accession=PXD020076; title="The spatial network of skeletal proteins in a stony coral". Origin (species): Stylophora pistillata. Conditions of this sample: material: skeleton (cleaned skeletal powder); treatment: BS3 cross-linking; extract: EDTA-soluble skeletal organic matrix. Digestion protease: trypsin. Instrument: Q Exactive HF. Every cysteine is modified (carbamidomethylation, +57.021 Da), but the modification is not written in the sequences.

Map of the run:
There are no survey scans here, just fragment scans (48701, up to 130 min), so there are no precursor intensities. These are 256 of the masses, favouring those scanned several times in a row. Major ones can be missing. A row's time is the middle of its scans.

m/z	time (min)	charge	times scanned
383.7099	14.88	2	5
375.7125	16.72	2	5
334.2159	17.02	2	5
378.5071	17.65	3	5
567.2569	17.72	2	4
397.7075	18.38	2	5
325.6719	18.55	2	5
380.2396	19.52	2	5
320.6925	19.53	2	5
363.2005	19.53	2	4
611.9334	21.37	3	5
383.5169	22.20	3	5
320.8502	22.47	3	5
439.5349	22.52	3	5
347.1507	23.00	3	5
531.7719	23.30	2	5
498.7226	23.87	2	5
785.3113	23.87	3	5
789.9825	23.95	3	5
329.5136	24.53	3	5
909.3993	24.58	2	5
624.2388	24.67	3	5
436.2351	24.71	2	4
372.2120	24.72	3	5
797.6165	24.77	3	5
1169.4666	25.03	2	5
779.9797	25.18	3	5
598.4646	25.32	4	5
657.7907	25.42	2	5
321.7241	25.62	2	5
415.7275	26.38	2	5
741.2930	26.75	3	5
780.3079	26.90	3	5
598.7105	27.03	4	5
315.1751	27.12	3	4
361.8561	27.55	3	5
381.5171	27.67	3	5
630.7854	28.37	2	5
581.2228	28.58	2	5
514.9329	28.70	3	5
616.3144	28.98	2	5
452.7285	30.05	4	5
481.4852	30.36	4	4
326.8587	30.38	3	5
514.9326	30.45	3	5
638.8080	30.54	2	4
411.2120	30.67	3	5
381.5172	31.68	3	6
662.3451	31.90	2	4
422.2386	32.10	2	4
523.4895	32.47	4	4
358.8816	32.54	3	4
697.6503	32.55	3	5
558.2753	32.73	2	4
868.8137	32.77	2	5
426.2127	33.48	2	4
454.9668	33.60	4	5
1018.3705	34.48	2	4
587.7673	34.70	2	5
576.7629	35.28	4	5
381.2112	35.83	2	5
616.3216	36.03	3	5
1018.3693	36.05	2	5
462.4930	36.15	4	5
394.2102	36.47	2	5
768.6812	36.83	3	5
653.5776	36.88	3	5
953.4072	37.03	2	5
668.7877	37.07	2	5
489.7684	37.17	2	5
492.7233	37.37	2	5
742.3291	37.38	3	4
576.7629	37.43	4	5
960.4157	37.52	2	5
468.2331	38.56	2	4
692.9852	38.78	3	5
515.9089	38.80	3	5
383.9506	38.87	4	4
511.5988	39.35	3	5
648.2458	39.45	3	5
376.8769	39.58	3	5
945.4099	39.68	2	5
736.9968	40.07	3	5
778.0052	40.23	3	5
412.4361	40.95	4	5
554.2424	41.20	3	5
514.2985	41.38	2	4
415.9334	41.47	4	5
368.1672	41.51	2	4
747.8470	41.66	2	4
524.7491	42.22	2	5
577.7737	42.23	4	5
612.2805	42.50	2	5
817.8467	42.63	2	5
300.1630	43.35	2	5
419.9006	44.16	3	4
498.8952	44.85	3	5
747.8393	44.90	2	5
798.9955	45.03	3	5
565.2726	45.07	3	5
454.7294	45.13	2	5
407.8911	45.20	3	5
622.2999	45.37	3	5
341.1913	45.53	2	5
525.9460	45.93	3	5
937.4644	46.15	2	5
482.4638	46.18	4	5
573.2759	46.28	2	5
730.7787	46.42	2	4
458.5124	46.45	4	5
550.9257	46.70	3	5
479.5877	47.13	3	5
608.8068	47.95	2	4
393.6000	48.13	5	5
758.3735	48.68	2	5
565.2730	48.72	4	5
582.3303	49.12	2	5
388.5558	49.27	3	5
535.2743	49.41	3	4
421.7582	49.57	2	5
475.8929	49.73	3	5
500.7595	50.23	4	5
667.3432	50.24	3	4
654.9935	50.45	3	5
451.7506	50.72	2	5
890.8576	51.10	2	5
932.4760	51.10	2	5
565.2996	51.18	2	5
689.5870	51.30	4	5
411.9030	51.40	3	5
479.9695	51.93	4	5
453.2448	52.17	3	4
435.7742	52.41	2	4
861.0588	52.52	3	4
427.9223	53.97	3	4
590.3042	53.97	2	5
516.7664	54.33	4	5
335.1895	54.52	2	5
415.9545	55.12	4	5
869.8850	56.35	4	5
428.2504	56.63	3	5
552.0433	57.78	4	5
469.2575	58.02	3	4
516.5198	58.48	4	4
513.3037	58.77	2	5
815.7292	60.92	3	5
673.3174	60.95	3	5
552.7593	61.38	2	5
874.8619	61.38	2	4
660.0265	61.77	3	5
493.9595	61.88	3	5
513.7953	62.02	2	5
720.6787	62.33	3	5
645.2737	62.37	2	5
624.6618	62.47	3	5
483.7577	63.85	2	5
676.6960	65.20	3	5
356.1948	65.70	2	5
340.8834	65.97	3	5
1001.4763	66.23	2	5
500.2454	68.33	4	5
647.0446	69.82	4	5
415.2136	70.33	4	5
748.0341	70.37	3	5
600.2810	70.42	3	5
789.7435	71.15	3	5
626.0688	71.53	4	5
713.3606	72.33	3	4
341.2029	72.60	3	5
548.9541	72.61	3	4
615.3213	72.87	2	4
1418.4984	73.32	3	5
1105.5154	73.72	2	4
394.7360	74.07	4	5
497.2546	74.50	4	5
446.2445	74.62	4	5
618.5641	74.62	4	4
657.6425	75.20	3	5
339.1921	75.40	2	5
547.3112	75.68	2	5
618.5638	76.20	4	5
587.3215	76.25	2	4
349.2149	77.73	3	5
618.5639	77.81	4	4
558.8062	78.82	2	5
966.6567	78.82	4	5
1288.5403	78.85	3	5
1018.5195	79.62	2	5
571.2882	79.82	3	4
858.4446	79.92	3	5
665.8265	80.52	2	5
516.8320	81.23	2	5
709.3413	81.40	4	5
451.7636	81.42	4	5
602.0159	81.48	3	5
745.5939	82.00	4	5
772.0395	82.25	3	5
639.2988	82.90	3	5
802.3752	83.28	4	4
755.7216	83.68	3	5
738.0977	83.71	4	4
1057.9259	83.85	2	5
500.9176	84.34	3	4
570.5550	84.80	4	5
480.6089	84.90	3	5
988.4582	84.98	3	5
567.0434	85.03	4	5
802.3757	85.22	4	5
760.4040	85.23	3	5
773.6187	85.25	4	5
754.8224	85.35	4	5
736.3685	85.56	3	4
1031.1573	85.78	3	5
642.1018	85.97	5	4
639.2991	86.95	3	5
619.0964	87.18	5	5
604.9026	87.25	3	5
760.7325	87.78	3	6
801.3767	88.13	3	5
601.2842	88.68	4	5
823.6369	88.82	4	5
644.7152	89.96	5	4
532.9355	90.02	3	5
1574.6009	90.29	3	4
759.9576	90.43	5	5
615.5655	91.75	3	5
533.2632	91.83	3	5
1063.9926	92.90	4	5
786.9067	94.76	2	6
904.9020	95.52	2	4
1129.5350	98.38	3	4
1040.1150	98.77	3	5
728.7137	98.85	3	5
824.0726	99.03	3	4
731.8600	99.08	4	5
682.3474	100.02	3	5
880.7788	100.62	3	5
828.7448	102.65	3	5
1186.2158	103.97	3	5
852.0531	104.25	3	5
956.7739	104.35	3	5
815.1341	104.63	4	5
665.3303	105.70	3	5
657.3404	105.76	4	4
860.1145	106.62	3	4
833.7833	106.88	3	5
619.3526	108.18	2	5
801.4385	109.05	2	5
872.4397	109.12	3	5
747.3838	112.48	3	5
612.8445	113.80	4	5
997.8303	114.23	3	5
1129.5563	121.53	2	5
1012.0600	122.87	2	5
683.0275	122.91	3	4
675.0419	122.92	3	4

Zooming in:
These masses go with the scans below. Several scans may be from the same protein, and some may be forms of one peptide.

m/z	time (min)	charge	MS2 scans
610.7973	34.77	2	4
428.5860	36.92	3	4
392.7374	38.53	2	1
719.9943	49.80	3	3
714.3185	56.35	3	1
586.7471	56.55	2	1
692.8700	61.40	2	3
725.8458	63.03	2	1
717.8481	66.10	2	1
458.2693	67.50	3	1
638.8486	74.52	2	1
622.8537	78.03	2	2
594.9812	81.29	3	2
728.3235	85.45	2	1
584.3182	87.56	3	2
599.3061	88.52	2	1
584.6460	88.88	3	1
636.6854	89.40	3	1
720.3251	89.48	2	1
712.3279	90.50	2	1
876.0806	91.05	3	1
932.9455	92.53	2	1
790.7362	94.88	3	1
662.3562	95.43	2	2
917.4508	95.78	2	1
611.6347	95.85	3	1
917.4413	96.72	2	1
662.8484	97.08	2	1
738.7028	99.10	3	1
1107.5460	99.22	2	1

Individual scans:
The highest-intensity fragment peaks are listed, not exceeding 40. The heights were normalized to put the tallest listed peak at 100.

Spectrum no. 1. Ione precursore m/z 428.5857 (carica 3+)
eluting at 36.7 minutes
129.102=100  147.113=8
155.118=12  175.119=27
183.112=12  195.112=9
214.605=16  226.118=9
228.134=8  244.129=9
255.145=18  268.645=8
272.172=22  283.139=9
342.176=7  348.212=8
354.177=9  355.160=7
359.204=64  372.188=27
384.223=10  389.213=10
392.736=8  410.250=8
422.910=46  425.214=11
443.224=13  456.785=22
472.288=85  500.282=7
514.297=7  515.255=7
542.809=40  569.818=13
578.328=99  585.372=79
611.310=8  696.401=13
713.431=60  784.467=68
Possible identities:
1. KAGDKAQLLSPR (99%)
From: MAM and LDL-receptor class A domain-containing protein 1 (MALRD1, A0A2B4S394)
Labelled peaks: 175.119 -> y1, 183.112 -> b2-17, 228.134 -> y4-17^2, 244.129 -> internal-DK, 255.145 -> y2-17, 272.172 -> y2, 342.176 -> y3-17, 348.212 -> y6-18^2, 354.177 -> b4-18, 355.160 -> b4-17, 359.204 -> y3, 372.188 -> b4, 384.223 -> y7-17^2, 392.736 -> y7^2, 422.910 -> prec-17^3, 443.224 -> internal-DKAQ, 456.785 -> y8^2, 472.288 -> y4, 500.282 -> b5, 514.297 -> y9^2, 542.809 -> y10^2, 569.818 -> y11-17^2, 578.328 -> y11^2, 585.372 -> y5, 696.401 -> y6-17, 713.431 -> y6, 784.467 -> y7

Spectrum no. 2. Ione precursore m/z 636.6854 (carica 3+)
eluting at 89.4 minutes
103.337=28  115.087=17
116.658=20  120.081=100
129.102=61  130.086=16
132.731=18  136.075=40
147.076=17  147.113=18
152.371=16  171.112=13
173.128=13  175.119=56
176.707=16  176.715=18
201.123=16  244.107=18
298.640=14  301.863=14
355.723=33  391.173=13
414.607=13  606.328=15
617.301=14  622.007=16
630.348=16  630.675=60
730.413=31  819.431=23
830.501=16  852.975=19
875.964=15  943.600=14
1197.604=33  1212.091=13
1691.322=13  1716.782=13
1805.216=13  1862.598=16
Possible identities:
1. RLVQGRPTYFLQWSR selected as M+1 (75%)
From: MAM and LDL-receptor class A domain-containing protein 1 (MALRD1, A0A2B4S394), if the peptide is right
Labelled peaks: 120.081 -> F immonium, 136.075 -> Y immonium, 175.119 -> y1, 355.723 -> b6^2, 630.348 -> prec-18^3, 630.675 -> prec-17^3, 730.413 -> b12^2, 819.431 -> y13^2, 875.964 -> y14^2, 1197.604 -> y9

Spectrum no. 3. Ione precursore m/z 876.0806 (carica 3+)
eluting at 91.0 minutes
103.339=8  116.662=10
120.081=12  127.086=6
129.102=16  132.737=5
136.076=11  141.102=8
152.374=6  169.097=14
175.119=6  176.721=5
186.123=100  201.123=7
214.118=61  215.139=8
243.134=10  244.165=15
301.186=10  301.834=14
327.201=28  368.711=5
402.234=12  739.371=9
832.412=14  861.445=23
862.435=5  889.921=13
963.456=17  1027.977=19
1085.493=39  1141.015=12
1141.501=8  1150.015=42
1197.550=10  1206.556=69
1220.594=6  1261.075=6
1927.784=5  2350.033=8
Possible identities:
1. NVLEDEFDWTRGSGGTPSQFTGPK selected as M+1 (99%)
From: MAM and LDL-receptor class A domain-containing protein 1 (MALRD1, A0A2B4S394)
Labelled peaks: 120.081 -> F immonium, 129.102 -> y1-18, 186.123 -> a2, 214.118 -> b2, 215.139 -> internal-LE-28, 243.134 -> internal-LE, 244.165 -> y2, 301.186 -> y3, 327.201 -> b3, 402.234 -> y4, 739.371 -> y15^2, 832.412 -> y16^2, 861.445 -> y8, 889.921 -> y17^2, 963.456 -> y18^2, 1027.977 -> y19^2, 1085.493 -> y20^2, 1141.015 -> y21-18^2, 1141.501 -> y21-17^2, 1150.015 -> y21^2, 1197.550 -> y22-18^2, 1206.556 -> y22^2, 1220.594 -> y13

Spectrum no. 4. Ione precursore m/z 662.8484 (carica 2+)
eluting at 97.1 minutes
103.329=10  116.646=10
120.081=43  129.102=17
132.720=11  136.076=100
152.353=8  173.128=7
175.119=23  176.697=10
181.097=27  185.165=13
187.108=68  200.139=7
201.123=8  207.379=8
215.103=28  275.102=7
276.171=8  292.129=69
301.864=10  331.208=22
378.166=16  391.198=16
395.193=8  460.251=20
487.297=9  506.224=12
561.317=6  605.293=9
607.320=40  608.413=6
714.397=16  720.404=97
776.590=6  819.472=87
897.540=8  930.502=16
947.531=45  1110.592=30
Possible identities:
1. N[+0.9840]VYQVIFEGVR (98%)
From: MAM and LDL-receptor class A domain-containing protein 1 (MALRD1, A0A2B4S394)
Labelled peaks: 120.081 -> F immonium, 136.076 -> Y immonium, 175.119 -> y1, 187.108 -> a2, 215.103 -> b2, 292.129 -> internal-YQ, 331.208 -> y3, 378.166 -> b3, 391.198 -> internal-VYQ, 460.251 -> y4, 506.224 -> b4, 605.293 -> b5, 607.320 -> y5, 720.404 -> y6, 819.472 -> y7, 930.502 -> y8-17, 947.531 -> y8, 1110.592 -> y9

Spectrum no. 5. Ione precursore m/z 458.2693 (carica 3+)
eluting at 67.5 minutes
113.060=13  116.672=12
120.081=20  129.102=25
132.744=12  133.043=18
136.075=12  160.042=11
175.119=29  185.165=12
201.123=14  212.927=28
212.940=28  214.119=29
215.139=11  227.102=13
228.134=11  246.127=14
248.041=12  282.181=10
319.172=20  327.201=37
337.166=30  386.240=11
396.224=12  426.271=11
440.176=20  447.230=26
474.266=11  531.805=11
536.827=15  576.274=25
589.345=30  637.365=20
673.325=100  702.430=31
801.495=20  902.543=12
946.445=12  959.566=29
Possible identities:
1. VGGSLGTVIWQKK (99%)
From: MAM and LDL-receptor class A domain-containing protein 1 (MALRD1, A0A2B4S394)
Labelled peaks: 129.102 -> a2, 214.119 -> b3, 386.240 -> y3-17, 396.224 -> b5-18, 536.827 -> y9^2, 589.345 -> y4, 637.365 -> y12^2, 702.430 -> y5, 801.495 -> y6, 902.543 -> y7, 959.566 -> y8

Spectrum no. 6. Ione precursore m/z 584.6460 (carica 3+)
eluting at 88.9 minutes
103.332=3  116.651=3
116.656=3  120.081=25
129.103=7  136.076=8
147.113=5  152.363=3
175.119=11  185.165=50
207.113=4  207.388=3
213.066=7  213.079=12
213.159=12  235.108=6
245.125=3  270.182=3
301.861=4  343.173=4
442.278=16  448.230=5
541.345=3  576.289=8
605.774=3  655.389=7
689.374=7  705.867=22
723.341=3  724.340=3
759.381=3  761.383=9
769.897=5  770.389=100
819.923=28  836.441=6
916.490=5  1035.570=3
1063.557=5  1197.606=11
Possible identities:
1. LVQ[+0.9840]GRPTYFLQWSR (99%)
From: MAM and LDL-receptor class A domain-containing protein 1 (MALRD1, A0A2B4S394)
Labelled peaks: 120.081 -> F immonium, 136.076 -> Y immonium, 175.119 -> y1, 185.165 -> a2, 213.159 -> b2, 245.125 -> y2-17, 343.173 -> internal-Q[+0.9840]GR, 448.230 -> y3, 576.289 -> y4, 689.374 -> y5, 705.867 -> y11^2, 761.383 -> y12-18^2, 770.389 -> y12^2, 819.923 -> y13^2, 836.441 -> y6, 916.490 -> b8, 1063.557 -> b9, 1197.606 -> y9

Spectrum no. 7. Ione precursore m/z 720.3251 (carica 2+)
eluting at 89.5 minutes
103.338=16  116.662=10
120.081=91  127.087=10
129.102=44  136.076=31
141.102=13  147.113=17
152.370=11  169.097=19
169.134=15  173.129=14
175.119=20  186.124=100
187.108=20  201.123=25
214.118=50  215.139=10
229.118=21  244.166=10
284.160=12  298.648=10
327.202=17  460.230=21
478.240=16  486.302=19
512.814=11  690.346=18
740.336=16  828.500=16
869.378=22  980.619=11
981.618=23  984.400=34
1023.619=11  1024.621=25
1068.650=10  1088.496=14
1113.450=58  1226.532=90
Possible identities:
1. NVLEDEFDW[+15.9949]TR (75%)
From: MAM and LDL-receptor class A domain-containing protein 1 (MALRD1, A0A2B4S394), if the peptide is right
Labelled peaks: 120.081 -> F immonium, 175.119 -> y1, 186.124 -> a2, 214.118 -> b2, 327.202 -> b3, 460.230 -> y3-18, 478.240 -> y3, 740.336 -> y5, 869.378 -> y6, 984.400 -> y7, 1113.450 -> y8, 1226.532 -> y9

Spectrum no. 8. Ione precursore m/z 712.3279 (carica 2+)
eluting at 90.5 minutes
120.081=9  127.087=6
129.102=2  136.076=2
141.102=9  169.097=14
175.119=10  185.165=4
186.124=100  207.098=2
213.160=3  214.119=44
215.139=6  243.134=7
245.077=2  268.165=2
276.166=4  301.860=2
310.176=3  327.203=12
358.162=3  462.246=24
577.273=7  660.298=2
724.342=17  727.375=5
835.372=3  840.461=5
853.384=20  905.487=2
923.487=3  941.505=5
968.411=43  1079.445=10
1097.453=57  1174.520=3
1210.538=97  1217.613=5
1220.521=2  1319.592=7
Possible identities:
1. NVLEDEFDWTR (99%)
From: MAM and LDL-receptor class A domain-containing protein 1 (MALRD1, A0A2B4S394)
Labelled peaks: 120.081 -> F immonium, 175.119 -> y1, 185.165 -> internal-VL-28, 186.124 -> a2, 213.160 -> internal-VL, 214.119 -> b2, 215.139 -> internal-LE-28, 243.134 -> internal-LE, 245.077 -> internal-ED, 276.166 -> y2, 310.176 -> b3-17, 327.203 -> b3, 358.162 -> internal-LED, 462.246 -> y3, 577.273 -> y4, 724.342 -> y5, 835.372 -> y6-18, 853.384 -> y6, 968.411 -> y7, 1079.445 -> y8-18, 1097.453 -> y8, 1210.538 -> y9

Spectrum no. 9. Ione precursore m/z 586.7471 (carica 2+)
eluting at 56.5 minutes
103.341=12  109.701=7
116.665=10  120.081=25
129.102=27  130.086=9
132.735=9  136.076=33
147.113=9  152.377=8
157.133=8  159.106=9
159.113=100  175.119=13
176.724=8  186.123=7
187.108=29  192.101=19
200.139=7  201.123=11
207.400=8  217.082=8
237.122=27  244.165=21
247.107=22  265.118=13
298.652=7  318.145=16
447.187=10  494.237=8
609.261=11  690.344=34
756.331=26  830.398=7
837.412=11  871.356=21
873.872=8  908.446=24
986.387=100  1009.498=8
Possible identities:
1. SVDDFDW[+31.9898]TR (90%)
From: MAM and LDL-receptor class A domain-containing protein 1 (MALRD1, A0A2B4S394)
Labelled peaks: 120.081 -> F immonium, 159.113 -> a2, 175.119 -> y1, 187.108 -> b2, 494.237 -> y3, 609.261 -> y4, 756.331 -> y5, 871.356 -> y6, 986.387 -> y7

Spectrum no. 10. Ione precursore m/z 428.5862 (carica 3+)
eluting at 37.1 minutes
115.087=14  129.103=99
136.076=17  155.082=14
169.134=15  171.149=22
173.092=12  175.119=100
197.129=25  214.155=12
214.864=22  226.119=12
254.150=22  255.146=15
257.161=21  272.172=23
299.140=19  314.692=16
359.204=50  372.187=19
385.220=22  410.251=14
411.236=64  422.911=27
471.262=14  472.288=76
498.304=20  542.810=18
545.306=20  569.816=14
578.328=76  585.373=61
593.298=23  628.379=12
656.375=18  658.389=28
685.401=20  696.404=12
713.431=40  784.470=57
The same precursor as scan 1 and at about the same time. The peaks in common include that scan's y2, y3, y4, y5, y6, y7, y10^2 and y11^2.
Possible identities:
1. KAGDKAQLLSPR (99%)
From: MAM and LDL-receptor class A domain-containing protein 1 (MALRD1, A0A2B4S394)
Labelled peaks: 175.119 -> y1, 255.146 -> y2-17, 257.161 -> b3, 272.172 -> y2, 359.204 -> y3, 372.187 -> b4, 422.911 -> prec-17^3, 472.288 -> y4, 542.810 -> y10^2, 569.816 -> y11-17^2, 578.328 -> y11^2, 585.373 -> y5, 696.404 -> y6-17, 713.431 -> y6, 784.470 -> y7

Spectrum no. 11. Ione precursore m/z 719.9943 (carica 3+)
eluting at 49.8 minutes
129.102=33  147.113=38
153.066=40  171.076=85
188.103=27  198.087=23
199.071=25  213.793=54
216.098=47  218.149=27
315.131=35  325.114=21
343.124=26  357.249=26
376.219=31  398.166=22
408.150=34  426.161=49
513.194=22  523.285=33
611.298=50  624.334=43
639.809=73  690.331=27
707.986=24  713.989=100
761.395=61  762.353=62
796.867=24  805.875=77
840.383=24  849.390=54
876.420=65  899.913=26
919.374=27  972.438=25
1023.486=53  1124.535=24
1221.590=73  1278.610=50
Possible identities:
1. QSGSTSSSGTGPTFDHTFGTAK (99%)
From: MAM and LDL-receptor class A domain-containing protein 1 (MALRD1, A0A2B4S394)
Labelled peaks: 129.102 -> y1-18, 147.113 -> y1, 188.103 -> a2, 198.087 -> b2-18, 199.071 -> b2-17, 216.098 -> b2, 218.149 -> y2, 343.124 -> b4-17, 376.219 -> y4, 523.285 -> y5, 611.298 -> y11^2, 624.334 -> y6, 639.809 -> y12^2, 690.331 -> y13^2, 713.989 -> prec-18^3, 761.395 -> y7, 762.353 -> y15^2, 796.867 -> y16-18^2, 805.875 -> y16^2, 840.383 -> y17-18^2, 849.390 -> y17^2, 876.420 -> y8, 899.913 -> y18^2, 919.374 -> b11-18, 1023.486 -> y9, 1124.535 -> y10, 1221.590 -> y11, 1278.610 -> y12

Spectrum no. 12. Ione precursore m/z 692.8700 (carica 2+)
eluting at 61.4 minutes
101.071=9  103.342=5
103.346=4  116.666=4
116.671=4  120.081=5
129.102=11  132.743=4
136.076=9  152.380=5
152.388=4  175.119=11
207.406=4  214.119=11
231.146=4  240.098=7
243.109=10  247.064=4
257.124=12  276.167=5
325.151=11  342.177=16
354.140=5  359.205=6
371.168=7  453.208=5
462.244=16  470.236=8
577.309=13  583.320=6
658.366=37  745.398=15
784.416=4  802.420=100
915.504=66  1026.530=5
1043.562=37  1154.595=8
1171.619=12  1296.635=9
Possible identities:
1. VNQQLGSPVWTR (99%)
From: MAM and LDL-receptor class A domain-containing protein 1 (MALRD1, A0A2B4S394)
Labelled peaks: 101.071 -> Q immonium, 175.119 -> y1, 214.119 -> b2, 243.109 -> internal-NQ, 257.124 -> internal-QQ, 276.167 -> y2, 325.151 -> b3-17, 342.177 -> b3, 371.168 -> internal-NQQ, 453.208 -> b4-17, 462.244 -> y3, 470.236 -> b4, 577.309 -> y10-18^2, 583.320 -> b5, 658.366 -> y5, 745.398 -> y6, 784.416 -> y7-18, 802.420 -> y7, 915.504 -> y8, 1026.530 -> y9-17, 1043.562 -> y9, 1154.595 -> y10-17, 1171.619 -> y10

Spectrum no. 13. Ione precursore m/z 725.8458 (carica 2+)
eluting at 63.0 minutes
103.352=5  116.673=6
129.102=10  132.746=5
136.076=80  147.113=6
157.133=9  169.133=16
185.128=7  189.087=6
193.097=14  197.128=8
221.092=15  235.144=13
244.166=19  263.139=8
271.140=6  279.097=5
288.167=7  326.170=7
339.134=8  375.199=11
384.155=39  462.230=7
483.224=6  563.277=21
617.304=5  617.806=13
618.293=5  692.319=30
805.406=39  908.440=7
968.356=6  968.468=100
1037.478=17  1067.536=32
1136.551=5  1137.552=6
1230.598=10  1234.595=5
Possible identities:
1. GYYVYIETSSP[+15.9949]R (75%)
From: MAM and LDL-receptor class A domain-containing protein 1 (MALRD1, A0A2B4S394), if the peptide is right
Labelled peaks: 136.076 -> Y immonium, 189.087 -> internal-TS, 193.097 -> a2, 221.092 -> b2, 235.144 -> internal-YV-28, 263.139 -> internal-YV, 271.140 -> y2-17, 288.167 -> y2, 375.199 -> y3, 384.155 -> b3, 462.230 -> y4, 483.224 -> b4, 563.277 -> y5, 692.319 -> y6, 805.406 -> y7, 968.468 -> y8, 1067.536 -> y9, 1230.598 -> y10

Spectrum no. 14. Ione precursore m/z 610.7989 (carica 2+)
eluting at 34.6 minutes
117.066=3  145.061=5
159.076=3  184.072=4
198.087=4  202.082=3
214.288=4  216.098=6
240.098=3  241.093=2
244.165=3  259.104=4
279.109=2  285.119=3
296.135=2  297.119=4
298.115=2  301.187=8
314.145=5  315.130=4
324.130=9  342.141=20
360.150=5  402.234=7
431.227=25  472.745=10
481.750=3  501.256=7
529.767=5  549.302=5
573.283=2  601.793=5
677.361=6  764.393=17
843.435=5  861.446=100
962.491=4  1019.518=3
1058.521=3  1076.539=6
Possible identities:
1. GSGGTPSQFTGPK (99%)
From: MAM and LDL-receptor class A domain-containing protein 1 (MALRD1, A0A2B4S394)
Labelled peaks: 117.066 -> a2, 145.061 -> b2, 159.076 -> internal-GT, 184.072 -> b3-18, 198.087 -> internal-SQ-18, 202.082 -> b3, 216.098 -> internal-SQ, 241.093 -> b4-18, 244.165 -> y2, 259.104 -> b4, 301.187 -> y3, 342.141 -> b5-18, 360.150 -> b5, 402.234 -> y4, 431.227 -> y8^2, 472.745 -> y9-18^2, 481.750 -> y9^2, 501.256 -> y10-18^2, 529.767 -> y11-18^2, 549.302 -> y5, 573.283 -> y12-18^2, 601.793 -> prec-18^2, 677.361 -> y6, 764.393 -> y7, 843.435 -> y8-18, 861.446 -> y8, 962.491 -> y9, 1019.518 -> y10, 1058.521 -> y11-18, 1076.539 -> y11

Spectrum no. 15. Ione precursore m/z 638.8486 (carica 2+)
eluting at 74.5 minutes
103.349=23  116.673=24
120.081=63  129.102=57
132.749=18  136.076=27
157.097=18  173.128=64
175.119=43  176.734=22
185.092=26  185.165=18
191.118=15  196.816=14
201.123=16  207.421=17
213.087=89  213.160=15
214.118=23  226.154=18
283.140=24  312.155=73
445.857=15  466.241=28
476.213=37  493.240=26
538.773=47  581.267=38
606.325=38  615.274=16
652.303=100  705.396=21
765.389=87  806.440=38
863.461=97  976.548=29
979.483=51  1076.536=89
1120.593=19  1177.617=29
Compared with scan 5, the neutral mass is about 96.10 Da lighter. The peaks in common include scan 5's b3. Shifted by that mass: scan 5's y4 to 493.240 (y3 here), y5 to 606.325 (y4 here), y6 to 705.396 (y5 here), y7 to 806.440 (y6 here), y8 to 863.461 (y7 here).
Possible identities:
1. VGGSLGTVIW[+31.9898]QK (90%)
From: MAM and LDL-receptor class A domain-containing protein 1 (MALRD1, A0A2B4S394)
Labelled peaks: 129.102 -> a2, 157.097 -> b2, 214.118 -> b3, 283.140 -> b4-18, 476.213 -> y3-17, 493.240 -> y3, 606.325 -> y4, 705.396 -> y5, 806.440 -> y6, 863.461 -> y7, 976.548 -> y8, 1120.593 -> y10, 1177.617 -> y11

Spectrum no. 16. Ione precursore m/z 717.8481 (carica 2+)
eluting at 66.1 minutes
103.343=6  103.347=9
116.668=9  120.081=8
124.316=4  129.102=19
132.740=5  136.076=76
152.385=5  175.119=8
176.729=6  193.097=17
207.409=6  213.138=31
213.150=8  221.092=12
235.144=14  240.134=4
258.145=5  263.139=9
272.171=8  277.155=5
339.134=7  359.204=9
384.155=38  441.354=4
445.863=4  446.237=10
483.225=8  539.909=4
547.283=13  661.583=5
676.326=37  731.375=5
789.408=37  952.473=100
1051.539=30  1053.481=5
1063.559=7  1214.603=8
Possible identities:
1. GYYVYIETSSPR (99%)
From: MAM and LDL-receptor class A domain-containing protein 1 (MALRD1, A0A2B4S394)
Labelled peaks: 136.076 -> Y immonium, 175.119 -> y1, 193.097 -> a2, 221.092 -> b2, 235.144 -> internal-YV-28, 263.139 -> internal-YV, 272.171 -> y2, 277.155 -> internal-YI, 359.204 -> y3, 384.155 -> b3, 446.237 -> y4, 483.225 -> b4, 547.283 -> y5, 676.326 -> y6, 789.408 -> y7, 952.473 -> y8, 1051.539 -> y9, 1214.603 -> y10

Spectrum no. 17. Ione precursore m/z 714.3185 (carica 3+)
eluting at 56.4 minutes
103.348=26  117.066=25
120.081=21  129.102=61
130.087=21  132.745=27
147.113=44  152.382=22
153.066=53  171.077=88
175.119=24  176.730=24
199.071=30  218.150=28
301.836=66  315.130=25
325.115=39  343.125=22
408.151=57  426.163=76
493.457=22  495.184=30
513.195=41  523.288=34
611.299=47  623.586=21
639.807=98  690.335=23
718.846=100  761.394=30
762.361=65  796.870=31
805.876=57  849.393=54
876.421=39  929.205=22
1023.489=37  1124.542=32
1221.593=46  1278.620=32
Relative to scan 11, the neutral mass is about 17.03 Da lighter. Shared peaks include that scan's y11, y11^2, y12, y12^2, y13^2, y15^2, y16^2 and y17^2. Moved by the same mass: that scan's b2 to 199.071.
Possible identities:
1. [-17.0265]-QSGSTSSSGTGPTFDHTFGTAK (99%)
From: MAM and LDL-receptor class A domain-containing protein 1 (MALRD1, A0A2B4S394)
Labelled peaks: 120.081 -> F immonium, 129.102 -> y1-18, 130.087 -> y1-17, 147.113 -> y1, 171.077 -> a2, 199.071 -> b2, 218.150 -> y2, 315.130 -> a4, 325.115 -> b4-18, 343.125 -> b4, 426.163 -> b5-18, 513.195 -> b6-18, 523.288 -> y5, 611.299 -> y11^2, 639.807 -> y12^2, 690.335 -> y13^2, 718.846 -> y14^2, 761.394 -> y7, 762.361 -> y15^2, 796.870 -> y16-18^2, 805.876 -> y16^2, 849.393 -> y17^2, 876.421 -> y8, 1023.489 -> y9, 1124.542 -> y10, 1221.593 -> y11, 1278.620 -> y12

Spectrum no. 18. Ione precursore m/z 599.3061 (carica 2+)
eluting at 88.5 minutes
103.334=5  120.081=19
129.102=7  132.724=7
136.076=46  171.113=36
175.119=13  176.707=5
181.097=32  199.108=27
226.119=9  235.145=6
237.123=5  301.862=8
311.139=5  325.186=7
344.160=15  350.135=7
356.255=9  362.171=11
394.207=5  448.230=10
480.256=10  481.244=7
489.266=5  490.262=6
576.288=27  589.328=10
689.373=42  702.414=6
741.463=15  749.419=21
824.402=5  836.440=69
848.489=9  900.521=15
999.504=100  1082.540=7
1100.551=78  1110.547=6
Compared with scan 6, this peptide measures about 554.32 Da lighter. Recurring here: scan 6's y1, y3, y4, y5 and y6. Shifted by that mass: scan 6's b8 to 362.171 (b3 here).
Possible identities:
1. PTYFLQWSR (99%)
From: MAM and LDL-receptor class A domain-containing protein 1 (MALRD1, A0A2B4S394)
Labelled peaks: 120.081 -> F immonium, 136.076 -> Y immonium, 171.113 -> a2, 175.119 -> y1, 181.097 -> b2-18, 199.108 -> b2, 311.139 -> internal-YF, 344.160 -> b3-18, 362.171 -> b3, 448.230 -> y3, 576.288 -> y4, 689.373 -> y5, 836.440 -> y6, 999.504 -> y7, 1082.540 -> y8-18, 1100.551 -> y8

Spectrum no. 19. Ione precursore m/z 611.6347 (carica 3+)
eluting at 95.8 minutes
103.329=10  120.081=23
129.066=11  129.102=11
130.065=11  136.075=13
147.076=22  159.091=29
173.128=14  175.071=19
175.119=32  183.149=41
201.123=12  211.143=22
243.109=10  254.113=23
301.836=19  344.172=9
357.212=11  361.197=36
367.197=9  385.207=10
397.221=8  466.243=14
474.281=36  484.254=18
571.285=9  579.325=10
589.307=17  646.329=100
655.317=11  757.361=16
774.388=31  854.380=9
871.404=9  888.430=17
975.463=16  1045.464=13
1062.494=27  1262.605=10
Possible identities:
1. SSPIWSLSSNQGDIWR (99%)
From: MAM and LDL-receptor class A domain-containing protein 1 (MALRD1, A0A2B4S394)
Labelled peaks: 147.076 -> a2, 159.091 -> W immonium, 173.128 -> internal-SL-28, 175.071 -> b2, 175.119 -> y1, 183.149 -> internal-PI-28, 201.123 -> internal-SL, 211.143 -> internal-PI, 243.109 -> internal-NQ, 254.113 -> b3-18, 344.172 -> y2-17, 357.212 -> a4, 361.197 -> y2, 367.197 -> b4-18, 385.207 -> b4, 397.221 -> internal-PIW, 474.281 -> y3, 484.254 -> internal-SPIW, 571.285 -> b5, 589.307 -> y4, 646.329 -> y5, 757.361 -> y6-17, 774.388 -> y6, 871.404 -> y7-17, 888.430 -> y7, 975.463 -> y8, 1045.464 -> y9-17, 1062.494 -> y9, 1262.605 -> y11

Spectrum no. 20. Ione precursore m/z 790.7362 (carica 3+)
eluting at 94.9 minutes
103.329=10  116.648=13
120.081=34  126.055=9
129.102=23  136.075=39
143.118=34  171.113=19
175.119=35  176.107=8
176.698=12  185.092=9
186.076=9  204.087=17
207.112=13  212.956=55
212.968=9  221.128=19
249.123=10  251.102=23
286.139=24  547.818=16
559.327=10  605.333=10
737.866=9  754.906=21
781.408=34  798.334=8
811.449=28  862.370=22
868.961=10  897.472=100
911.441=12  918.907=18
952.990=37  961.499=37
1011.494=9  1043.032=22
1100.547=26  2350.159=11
Possible identities:
1. GIDYQGDIAIDDITFTTTVRR (99%)
From: MAM and LDL-receptor class A domain-containing protein 1 (MALRD1, A0A2B4S394)
Labelled peaks: 120.081 -> F immonium, 136.075 -> Y immonium, 143.118 -> a2, 171.113 -> b2, 175.119 -> y1, 221.128 -> internal-TF-28, 249.123 -> internal-TF, 286.139 -> b3, 547.818 -> y9^2, 605.333 -> y10^2, 754.906 -> y13^2, 811.449 -> y14^2, 868.961 -> y15^2, 897.472 -> y16^2, 952.990 -> y17-17^2, 961.499 -> y17^2, 1043.032 -> y18^2, 1100.547 -> y19^2

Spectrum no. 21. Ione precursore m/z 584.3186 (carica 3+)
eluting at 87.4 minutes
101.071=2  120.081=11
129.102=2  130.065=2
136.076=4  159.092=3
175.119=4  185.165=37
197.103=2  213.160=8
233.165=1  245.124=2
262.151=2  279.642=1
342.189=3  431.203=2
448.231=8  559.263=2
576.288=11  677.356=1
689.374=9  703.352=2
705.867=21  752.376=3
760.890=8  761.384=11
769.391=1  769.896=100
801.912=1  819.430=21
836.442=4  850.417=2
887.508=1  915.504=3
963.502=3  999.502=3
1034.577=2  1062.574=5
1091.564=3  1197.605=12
Against scan 6, the neutral mass is about 0.98 Da lighter. The peaks in common include scan 6's b2, y1, y3, y4, y5, y6, y9 and y11^2. Moved by the same mass, divided by the ion's charge: that scan's b8 to 915.504, b9 to 1062.574, y12^2 to 769.896, y13^2 to 819.430.
Possible identities:
1. LVQGRPTYFLQWSR (99%)
From: MAM and LDL-receptor class A domain-containing protein 1 (MALRD1, A0A2B4S394)
Labelled peaks: 101.071 -> Q immonium, 120.081 -> F immonium, 136.076 -> Y immonium, 159.092 -> W immonium, 175.119 -> y1, 185.165 -> a2, 213.160 -> b2, 245.124 -> y2-17, 262.151 -> y2, 279.642 -> y4-18^2, 342.189 -> internal-QGR, 431.203 -> y3-17, 448.231 -> y3, 559.263 -> y4-17, 576.288 -> y4, 677.356 -> y10^2, 689.374 -> y5, 705.867 -> y11^2, 760.890 -> y12-18^2, 761.384 -> y12-17^2, 769.896 -> y12^2, 819.430 -> y13^2, 836.442 -> y6, 887.508 -> a8, 915.504 -> b8, 999.502 -> y7, 1034.577 -> a9, 1062.574 -> b9, 1197.605 -> y9

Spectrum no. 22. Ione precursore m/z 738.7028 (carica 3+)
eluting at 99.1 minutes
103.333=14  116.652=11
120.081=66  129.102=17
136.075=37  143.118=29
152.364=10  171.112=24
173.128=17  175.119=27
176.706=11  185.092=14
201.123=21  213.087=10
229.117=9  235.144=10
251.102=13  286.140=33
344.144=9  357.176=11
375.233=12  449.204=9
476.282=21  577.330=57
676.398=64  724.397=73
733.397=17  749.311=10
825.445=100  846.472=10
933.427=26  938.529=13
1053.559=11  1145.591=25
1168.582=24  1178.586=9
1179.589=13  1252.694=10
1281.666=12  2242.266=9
Against scan 20, the neutral mass is about 156.10 Da lighter. Shared peaks include that scan's b2, b3 and y1. Shifted by that mass, divided by the ion's charge: that scan's y14^2 to 733.397 (y13^2 here).
Possible identities:
1. GIDYQGDIAIDDITFTTTVR (99%)
From: MAM and LDL-receptor class A domain-containing protein 1 (MALRD1, A0A2B4S394)
Labelled peaks: 120.081 -> F immonium, 136.075 -> Y immonium, 143.118 -> a2, 171.112 -> b2, 173.128 -> internal-TV-28, 175.119 -> y1, 201.123 -> internal-TV, 229.117 -> internal-ID, 286.140 -> b3, 344.144 -> internal-IDD, 357.176 -> internal-GDIA, 375.233 -> y3, 449.204 -> b4, 476.282 -> y4, 577.330 -> y5, 724.397 -> y6, 733.397 -> y13^2, 749.311 -> b7, 825.445 -> y7, 933.427 -> b9, 938.529 -> y8, 1053.559 -> y9, 1168.582 -> y10, 1281.666 -> y11

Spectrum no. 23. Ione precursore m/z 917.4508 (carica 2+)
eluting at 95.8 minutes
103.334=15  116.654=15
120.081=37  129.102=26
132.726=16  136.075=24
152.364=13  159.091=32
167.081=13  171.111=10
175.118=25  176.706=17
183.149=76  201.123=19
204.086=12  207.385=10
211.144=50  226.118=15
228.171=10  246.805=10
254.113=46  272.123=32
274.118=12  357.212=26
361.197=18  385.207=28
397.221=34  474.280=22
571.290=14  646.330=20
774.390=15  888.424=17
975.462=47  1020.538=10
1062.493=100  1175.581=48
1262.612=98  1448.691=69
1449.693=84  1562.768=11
Possible identities:
1. SSPIWSLSSNQGDIWR selected as M+1 (99%)
From: MAM and LDL-receptor class A domain-containing protein 1 (MALRD1, A0A2B4S394)
Labelled peaks: 159.091 -> W immonium, 175.118 -> y1, 183.149 -> internal-PI-28, 201.123 -> internal-SL, 211.144 -> internal-PI, 254.113 -> b3-18, 272.123 -> b3, 274.118 -> internal-WS, 357.212 -> a4, 361.197 -> y2, 385.207 -> b4, 397.221 -> internal-PIW, 474.280 -> y3, 571.290 -> b5, 646.330 -> y5, 774.390 -> y6, 888.424 -> y7, 975.462 -> y8, 1062.493 -> y9, 1175.581 -> y10, 1262.612 -> y11, 1448.691 -> y12, 1449.693 -> y12 isotope

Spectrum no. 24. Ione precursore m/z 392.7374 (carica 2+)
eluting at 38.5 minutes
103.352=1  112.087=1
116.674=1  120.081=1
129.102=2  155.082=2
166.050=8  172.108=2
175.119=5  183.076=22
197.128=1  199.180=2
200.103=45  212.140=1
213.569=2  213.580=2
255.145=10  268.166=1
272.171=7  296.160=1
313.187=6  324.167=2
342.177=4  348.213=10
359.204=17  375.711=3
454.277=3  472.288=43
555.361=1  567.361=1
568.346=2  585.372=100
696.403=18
Against scan 1, this peptide measures about 499.28 Da lighter. Recurring here: that scan's y1, y2, y3, y4 and y5.
Possible identities:
1. AQLLSPR (99%)
From: MAM and LDL-receptor class A domain-containing protein 1 (MALRD1, A0A2B4S394)
Labelled peaks: 112.087 -> R-17 immonium, 172.108 -> a2, 175.119 -> y1, 183.076 -> b2-17, 200.103 -> b2, 255.145 -> y2-17, 272.171 -> y2, 296.160 -> b3-17, 313.187 -> b3, 342.177 -> y3-17, 348.213 -> y6-18^2, 359.204 -> y3, 454.277 -> y4-18, 472.288 -> y4, 567.361 -> y5-18, 568.346 -> y5-17, 585.372 -> y5, 696.403 -> y6-17

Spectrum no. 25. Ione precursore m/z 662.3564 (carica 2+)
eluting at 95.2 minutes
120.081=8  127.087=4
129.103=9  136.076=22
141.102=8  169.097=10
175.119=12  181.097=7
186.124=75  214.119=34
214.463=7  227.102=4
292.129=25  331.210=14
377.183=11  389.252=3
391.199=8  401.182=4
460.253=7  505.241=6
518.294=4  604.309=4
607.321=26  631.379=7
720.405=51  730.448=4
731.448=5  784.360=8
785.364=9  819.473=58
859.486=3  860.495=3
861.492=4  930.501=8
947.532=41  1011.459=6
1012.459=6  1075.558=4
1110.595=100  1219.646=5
Relative to scan 4, the neutral mass is about 0.98 Da lighter. Recurring here: that scan's y1, y3, y4, y5, y6, y7, y8 and y9. Shifted by that mass: that scan's b2 to 214.119, b3 to 377.183, b4 to 505.241, b5 to 604.309.
Possible identities:
1. NVYQVIFEGVR (99%)
From: MAM and LDL-receptor class A domain-containing protein 1 (MALRD1, A0A2B4S394)
Labelled peaks: 120.081 -> F immonium, 136.076 -> Y immonium, 175.119 -> y1, 186.124 -> a2, 214.119 -> b2, 292.129 -> internal-YQ, 331.210 -> y3, 377.183 -> b3, 391.199 -> internal-VYQ, 460.253 -> y4, 505.241 -> b4, 604.309 -> b5, 607.321 -> y5, 720.405 -> y6, 819.473 -> y7, 930.501 -> y8-17, 947.532 -> y8, 1110.595 -> y9

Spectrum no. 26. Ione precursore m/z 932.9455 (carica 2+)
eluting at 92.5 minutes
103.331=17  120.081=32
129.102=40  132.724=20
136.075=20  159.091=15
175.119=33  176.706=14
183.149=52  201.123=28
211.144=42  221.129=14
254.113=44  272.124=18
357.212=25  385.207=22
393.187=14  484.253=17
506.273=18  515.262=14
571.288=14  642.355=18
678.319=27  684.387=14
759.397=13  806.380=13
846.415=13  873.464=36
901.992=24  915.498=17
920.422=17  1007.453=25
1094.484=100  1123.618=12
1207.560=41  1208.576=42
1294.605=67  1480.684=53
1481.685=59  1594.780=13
Against scan 19, this peptide measures about 31.99 Da heavier. The peaks in common include scan 19's b4, b5 and y1. Moved by the same mass: scan 19's y2 to 393.187, y3 to 506.273, y5 to 678.319, y6 to 806.380, y7 to 920.422.
Possible identities:
1. SSPIWSLSSNQGDIW[+31.9898]R (90%)
From: MAM and LDL-receptor class A domain-containing protein 1 (MALRD1, A0A2B4S394)
Labelled peaks: 159.091 -> W immonium, 175.119 -> y1, 183.149 -> internal-PI-28, 201.123 -> internal-SL, 211.144 -> internal-PI, 254.113 -> b3-18, 272.124 -> b3, 357.212 -> a4, 385.207 -> b4, 393.187 -> y2, 484.253 -> internal-SPIW, 506.273 -> y3, 571.288 -> b5, 678.319 -> y5, 806.380 -> y6, 920.422 -> y7, 1007.453 -> y8, 1094.484 -> y9, 1207.560 -> y10, 1294.605 -> y11, 1480.684 -> y12, 1481.685 -> y12 isotope

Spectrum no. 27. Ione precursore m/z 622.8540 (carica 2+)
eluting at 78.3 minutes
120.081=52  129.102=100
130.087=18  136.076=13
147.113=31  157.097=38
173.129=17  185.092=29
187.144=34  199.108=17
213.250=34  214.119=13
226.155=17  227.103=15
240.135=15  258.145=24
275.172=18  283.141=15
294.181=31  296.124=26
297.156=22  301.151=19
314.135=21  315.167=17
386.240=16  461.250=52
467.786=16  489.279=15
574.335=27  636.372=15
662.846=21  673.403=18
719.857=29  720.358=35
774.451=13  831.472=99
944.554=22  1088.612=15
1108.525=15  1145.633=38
Compared with scan 15, the neutral mass is about 31.99 Da lighter. The peaks in common include scan 15's b2 and b3. Moved by the same mass: that scan's y3 to 461.250, y4 to 574.335, y5 to 673.403, y6 to 774.451, y7 to 831.472.
Possible identities:
1. VGGSLGTVIWQK (99%)
From: MAM and LDL-receptor class A domain-containing protein 1 (MALRD1, A0A2B4S394)
Labelled peaks: 129.102 -> a2, 130.087 -> y1-17, 147.113 -> y1, 157.097 -> b2, 214.119 -> b3, 258.145 -> y2-17, 275.172 -> y2, 283.141 -> b4-18, 301.151 -> b4, 315.167 -> internal-GGSL, 461.250 -> y3, 574.335 -> y4, 673.403 -> y5, 774.451 -> y6, 831.472 -> y7, 944.554 -> y8, 1088.612 -> y10, 1145.633 -> y11

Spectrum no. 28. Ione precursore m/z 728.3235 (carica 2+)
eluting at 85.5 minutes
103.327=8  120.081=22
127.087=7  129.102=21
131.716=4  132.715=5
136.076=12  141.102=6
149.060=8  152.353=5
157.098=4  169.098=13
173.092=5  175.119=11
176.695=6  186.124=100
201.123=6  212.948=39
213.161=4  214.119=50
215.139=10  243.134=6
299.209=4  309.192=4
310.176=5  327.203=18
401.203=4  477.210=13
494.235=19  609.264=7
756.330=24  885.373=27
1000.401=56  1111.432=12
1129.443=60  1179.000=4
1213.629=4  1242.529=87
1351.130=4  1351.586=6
Relative to scan 8, this peptide measures about 31.99 Da heavier. Recurring here: that scan's b2, b3 and y1. Shifted by that mass: scan 8's y3 to 494.235, y4 to 609.264, y5 to 756.330, y6 to 885.373, y7 to 1000.401.
Possible identities:
1. NVLEDEFDW[+31.9898]TR (90%)
From: MAM and LDL-receptor class A domain-containing protein 1 (MALRD1, A0A2B4S394)
Labelled peaks: 120.081 -> F immonium, 175.119 -> y1, 186.124 -> a2, 213.161 -> internal-VL, 214.119 -> b2, 215.139 -> internal-LE-28, 243.134 -> internal-LE, 299.209 -> a3, 309.192 -> b3-18, 310.176 -> b3-17, 327.203 -> b3, 477.210 -> y3-17, 494.235 -> y3, 609.264 -> y4, 756.330 -> y5, 885.373 -> y6, 1000.401 -> y7, 1111.432 -> y8-18, 1129.443 -> y8, 1242.529 -> y9

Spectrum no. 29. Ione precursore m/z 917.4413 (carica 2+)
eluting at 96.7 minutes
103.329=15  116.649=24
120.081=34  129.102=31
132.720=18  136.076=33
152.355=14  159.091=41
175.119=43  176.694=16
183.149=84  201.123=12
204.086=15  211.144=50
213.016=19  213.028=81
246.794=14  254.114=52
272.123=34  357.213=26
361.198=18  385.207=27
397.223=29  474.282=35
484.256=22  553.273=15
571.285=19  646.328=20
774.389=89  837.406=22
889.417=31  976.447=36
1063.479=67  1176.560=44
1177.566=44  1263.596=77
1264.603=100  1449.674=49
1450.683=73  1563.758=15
Against scan 19, this peptide measures about 0.99 Da heavier. The peaks in common include that scan's b4, b5, y1, y2, y3, y5 and y6. Shifted by that mass: that scan's y7 to 889.417, y8 to 976.447, y9 to 1063.479, y11 to 1263.596.
Possible identities:
1. SSPIWSLSSN[+0.9840]QGDIWR (98%)
From: MAM and LDL-receptor class A domain-containing protein 1 (MALRD1, A0A2B4S394)
Labelled peaks: 159.091 -> W immonium, 175.119 -> y1, 183.149 -> internal-PI-28, 201.123 -> internal-SL, 211.144 -> internal-PI, 254.114 -> b3-18, 272.123 -> b3, 357.213 -> a4, 361.198 -> y2, 385.207 -> b4, 397.223 -> internal-PIW, 474.282 -> y3, 484.256 -> internal-SPIW, 553.273 -> b5-18, 571.285 -> b5, 646.328 -> y5, 774.389 -> y6, 889.417 -> y7, 976.447 -> y8, 1063.479 -> y9, 1176.560 -> y10, 1177.566 -> y10 isotope, 1263.596 -> y11, 1264.603 -> y11 isotope, 1449.674 -> y12, 1450.683 -> y12 isotope

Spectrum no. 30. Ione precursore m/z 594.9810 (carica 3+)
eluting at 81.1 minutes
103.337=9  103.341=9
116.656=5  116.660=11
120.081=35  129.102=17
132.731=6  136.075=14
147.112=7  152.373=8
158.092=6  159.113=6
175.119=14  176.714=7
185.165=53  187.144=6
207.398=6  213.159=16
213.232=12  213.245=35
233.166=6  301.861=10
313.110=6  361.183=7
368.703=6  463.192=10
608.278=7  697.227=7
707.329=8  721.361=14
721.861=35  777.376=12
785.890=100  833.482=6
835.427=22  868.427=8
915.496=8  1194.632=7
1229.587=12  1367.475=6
Compared with scan 21, this peptide measures about 31.99 Da heavier. The peaks in common include scan 21's b2, b8 and y1. Shifted by that mass, divided by the ion's charge: that scan's y4 to 608.278, y5 to 721.361, y6 to 868.427, y9 to 1229.587, y11^2 to 721.861.
Possible identities:
1. LVQGRPTYFLQW[+31.9898]SR (85%)
From: MAM and LDL-receptor class A domain-containing protein 1 (MALRD1, A0A2B4S394)
Labelled peaks: 120.081 -> F immonium, 136.075 -> Y immonium, 158.092 -> y1-17, 175.119 -> y1, 185.165 -> a2, 213.159 -> b2, 361.183 -> y5^2, 463.192 -> y3-17, 608.278 -> y4, 721.361 -> y5, 721.861 -> y11^2, 777.376 -> y12-17^2, 785.890 -> y12^2, 835.427 -> y13^2, 868.427 -> y6, 915.496 -> b8, 1229.587 -> y9

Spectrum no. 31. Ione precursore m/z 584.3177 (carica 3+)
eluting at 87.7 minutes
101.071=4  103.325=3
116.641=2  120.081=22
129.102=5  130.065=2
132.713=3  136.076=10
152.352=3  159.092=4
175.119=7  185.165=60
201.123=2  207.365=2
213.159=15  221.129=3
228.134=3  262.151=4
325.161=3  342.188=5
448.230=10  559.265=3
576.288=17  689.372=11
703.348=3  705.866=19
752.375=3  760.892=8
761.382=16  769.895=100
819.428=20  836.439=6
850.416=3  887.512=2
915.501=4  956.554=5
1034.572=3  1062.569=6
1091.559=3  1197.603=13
The same precursor as scan 21 and at about the same time. Shared peaks include that scan's y3, y4, y5, y6, y9, y11^2, y12^2 and y13^2.
Possible identities:
1. LVQGRPTYFLQWSR (99%)
From: MAM and LDL-receptor class A domain-containing protein 1 (MALRD1, A0A2B4S394)
Labelled peaks: 101.071 -> Q immonium, 120.081 -> F immonium, 136.076 -> Y immonium, 159.092 -> W immonium, 175.119 -> y1, 185.165 -> a2, 213.159 -> b2, 228.134 -> internal-VQ, 262.151 -> y2, 342.188 -> internal-QGR, 448.230 -> y3, 559.265 -> y4-17, 576.288 -> y4, 689.372 -> y5, 705.866 -> y11^2, 760.892 -> y12-18^2, 761.382 -> y12-17^2, 769.895 -> y12^2, 819.428 -> y13^2, 836.439 -> y6, 887.512 -> a8, 915.501 -> b8, 1034.572 -> a9, 1062.569 -> b9, 1197.603 -> y9

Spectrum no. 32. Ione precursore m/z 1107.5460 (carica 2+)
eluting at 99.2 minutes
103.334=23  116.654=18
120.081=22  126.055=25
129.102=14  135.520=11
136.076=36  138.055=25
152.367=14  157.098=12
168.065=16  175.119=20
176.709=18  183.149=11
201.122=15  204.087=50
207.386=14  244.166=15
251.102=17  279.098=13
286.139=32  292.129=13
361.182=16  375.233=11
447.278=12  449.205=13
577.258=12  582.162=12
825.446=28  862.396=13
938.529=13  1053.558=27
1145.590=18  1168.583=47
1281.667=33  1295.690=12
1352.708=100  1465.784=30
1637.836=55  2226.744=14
The same neutral mass as scan 22, in a different charge state and at about the same time. Recurring here: scan 22's b4, y1, y3, y7, y8, y9, y10 and y11.
Possible identities:
1. GIDYQGDIAIDDITFTTTVR (99%)
From: MAM and LDL-receptor class A domain-containing protein 1 (MALRD1, A0A2B4S394)
Labelled peaks: 120.081 -> F immonium, 136.076 -> Y immonium, 175.119 -> y1, 201.122 -> internal-TV, 251.102 -> internal-DY-28, 279.098 -> internal-DY, 286.139 -> b3, 292.129 -> internal-YQ, 375.233 -> y3, 449.205 -> b4, 577.258 -> b5, 825.446 -> y7, 862.396 -> b8, 938.529 -> y8, 1053.558 -> y9, 1168.583 -> y10, 1281.667 -> y11, 1352.708 -> y12, 1465.784 -> y13, 1637.836 -> y15

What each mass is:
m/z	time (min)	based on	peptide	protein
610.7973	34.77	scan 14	GSGGTPSQFTGPK	MALRD1
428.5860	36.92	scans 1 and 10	KAGDKAQLLSPR	MALRD1
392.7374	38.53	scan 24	AQLLSPR	MALRD1
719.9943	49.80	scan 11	QSGSTSSSGTGPTFDHTFGTAK	MALRD1
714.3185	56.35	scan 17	[-17.0265]-QSGSTSSSGTGPTFDHTFGTAK	MALRD1
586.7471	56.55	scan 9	SVDDFDW[+31.9898]TR	MALRD1
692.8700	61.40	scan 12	VNQQLGSPVWTR	MALRD1
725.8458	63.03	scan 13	GYYVYIETSSP[+15.9949]R (uncertain)	MALRD1, if the peptide is right
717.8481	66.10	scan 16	GYYVYIETSSPR	MALRD1
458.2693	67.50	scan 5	VGGSLGTVIWQKK	MALRD1
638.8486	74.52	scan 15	VGGSLGTVIW[+31.9898]QK	MALRD1
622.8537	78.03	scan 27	VGGSLGTVIWQK	MALRD1
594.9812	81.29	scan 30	LVQGRPTYFLQW[+31.9898]SR	MALRD1
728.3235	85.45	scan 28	NVLEDEFDW[+31.9898]TR	MALRD1
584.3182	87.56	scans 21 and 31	LVQGRPTYFLQWSR	MALRD1
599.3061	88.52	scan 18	PTYFLQWSR	MALRD1
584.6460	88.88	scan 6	LVQ[+0.9840]GRPTYFLQWSR	MALRD1
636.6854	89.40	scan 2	RLVQGRPTYFLQWSR selected as M+1 (uncertain)	MALRD1, if the peptide is right
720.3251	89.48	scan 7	NVLEDEFDW[+15.9949]TR (uncertain)	MALRD1, if the peptide is right
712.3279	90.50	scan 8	NVLEDEFDWTR	MALRD1
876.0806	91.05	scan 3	NVLEDEFDWTRGSGGTPSQFTGPK selected as M+1	MALRD1
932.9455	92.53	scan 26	SSPIWSLSSNQGDIW[+31.9898]R	MALRD1
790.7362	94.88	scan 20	GIDYQGDIAIDDITFTTTVRR	MALRD1
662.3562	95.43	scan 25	NVYQVIFEGVR	MALRD1
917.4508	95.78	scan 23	SSPIWSLSSNQGDIWR selected as M+1	MALRD1
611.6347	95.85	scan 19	SSPIWSLSSNQGDIWR	MALRD1
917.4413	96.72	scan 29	SSPIWSLSSN[+0.9840]QGDIWR	MALRD1
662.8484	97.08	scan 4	N[+0.9840]VYQVIFEGVR	MALRD1
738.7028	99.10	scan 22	GIDYQGDIAIDDITFTTTVR	MALRD1
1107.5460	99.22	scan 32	GIDYQGDIAIDDITFTTTVR	MALRD1

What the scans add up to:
- Scans 1, 3, 4, 5, 6, 8, 9, 10, 11, 12, 14, 15, 16, 17, 18, 19, 20, 21, 22, 23, 24, 25, 26, 27, 28, 29, 30, 31 and 32: 17 peptides of MAM and LDL-receptor class A domain-containing protein 1 (MALRD1, A0A2B4S394). These scans cover residues 1979-1991, 2060-2090, 2103-2114, 2144-2157, 2340-2350, 2502-2513, 2613-2624, 2670-2685, 2774-2797 and 3047-3067 of its 9565 residues. Scans 2, 7 and 13 may belong here too.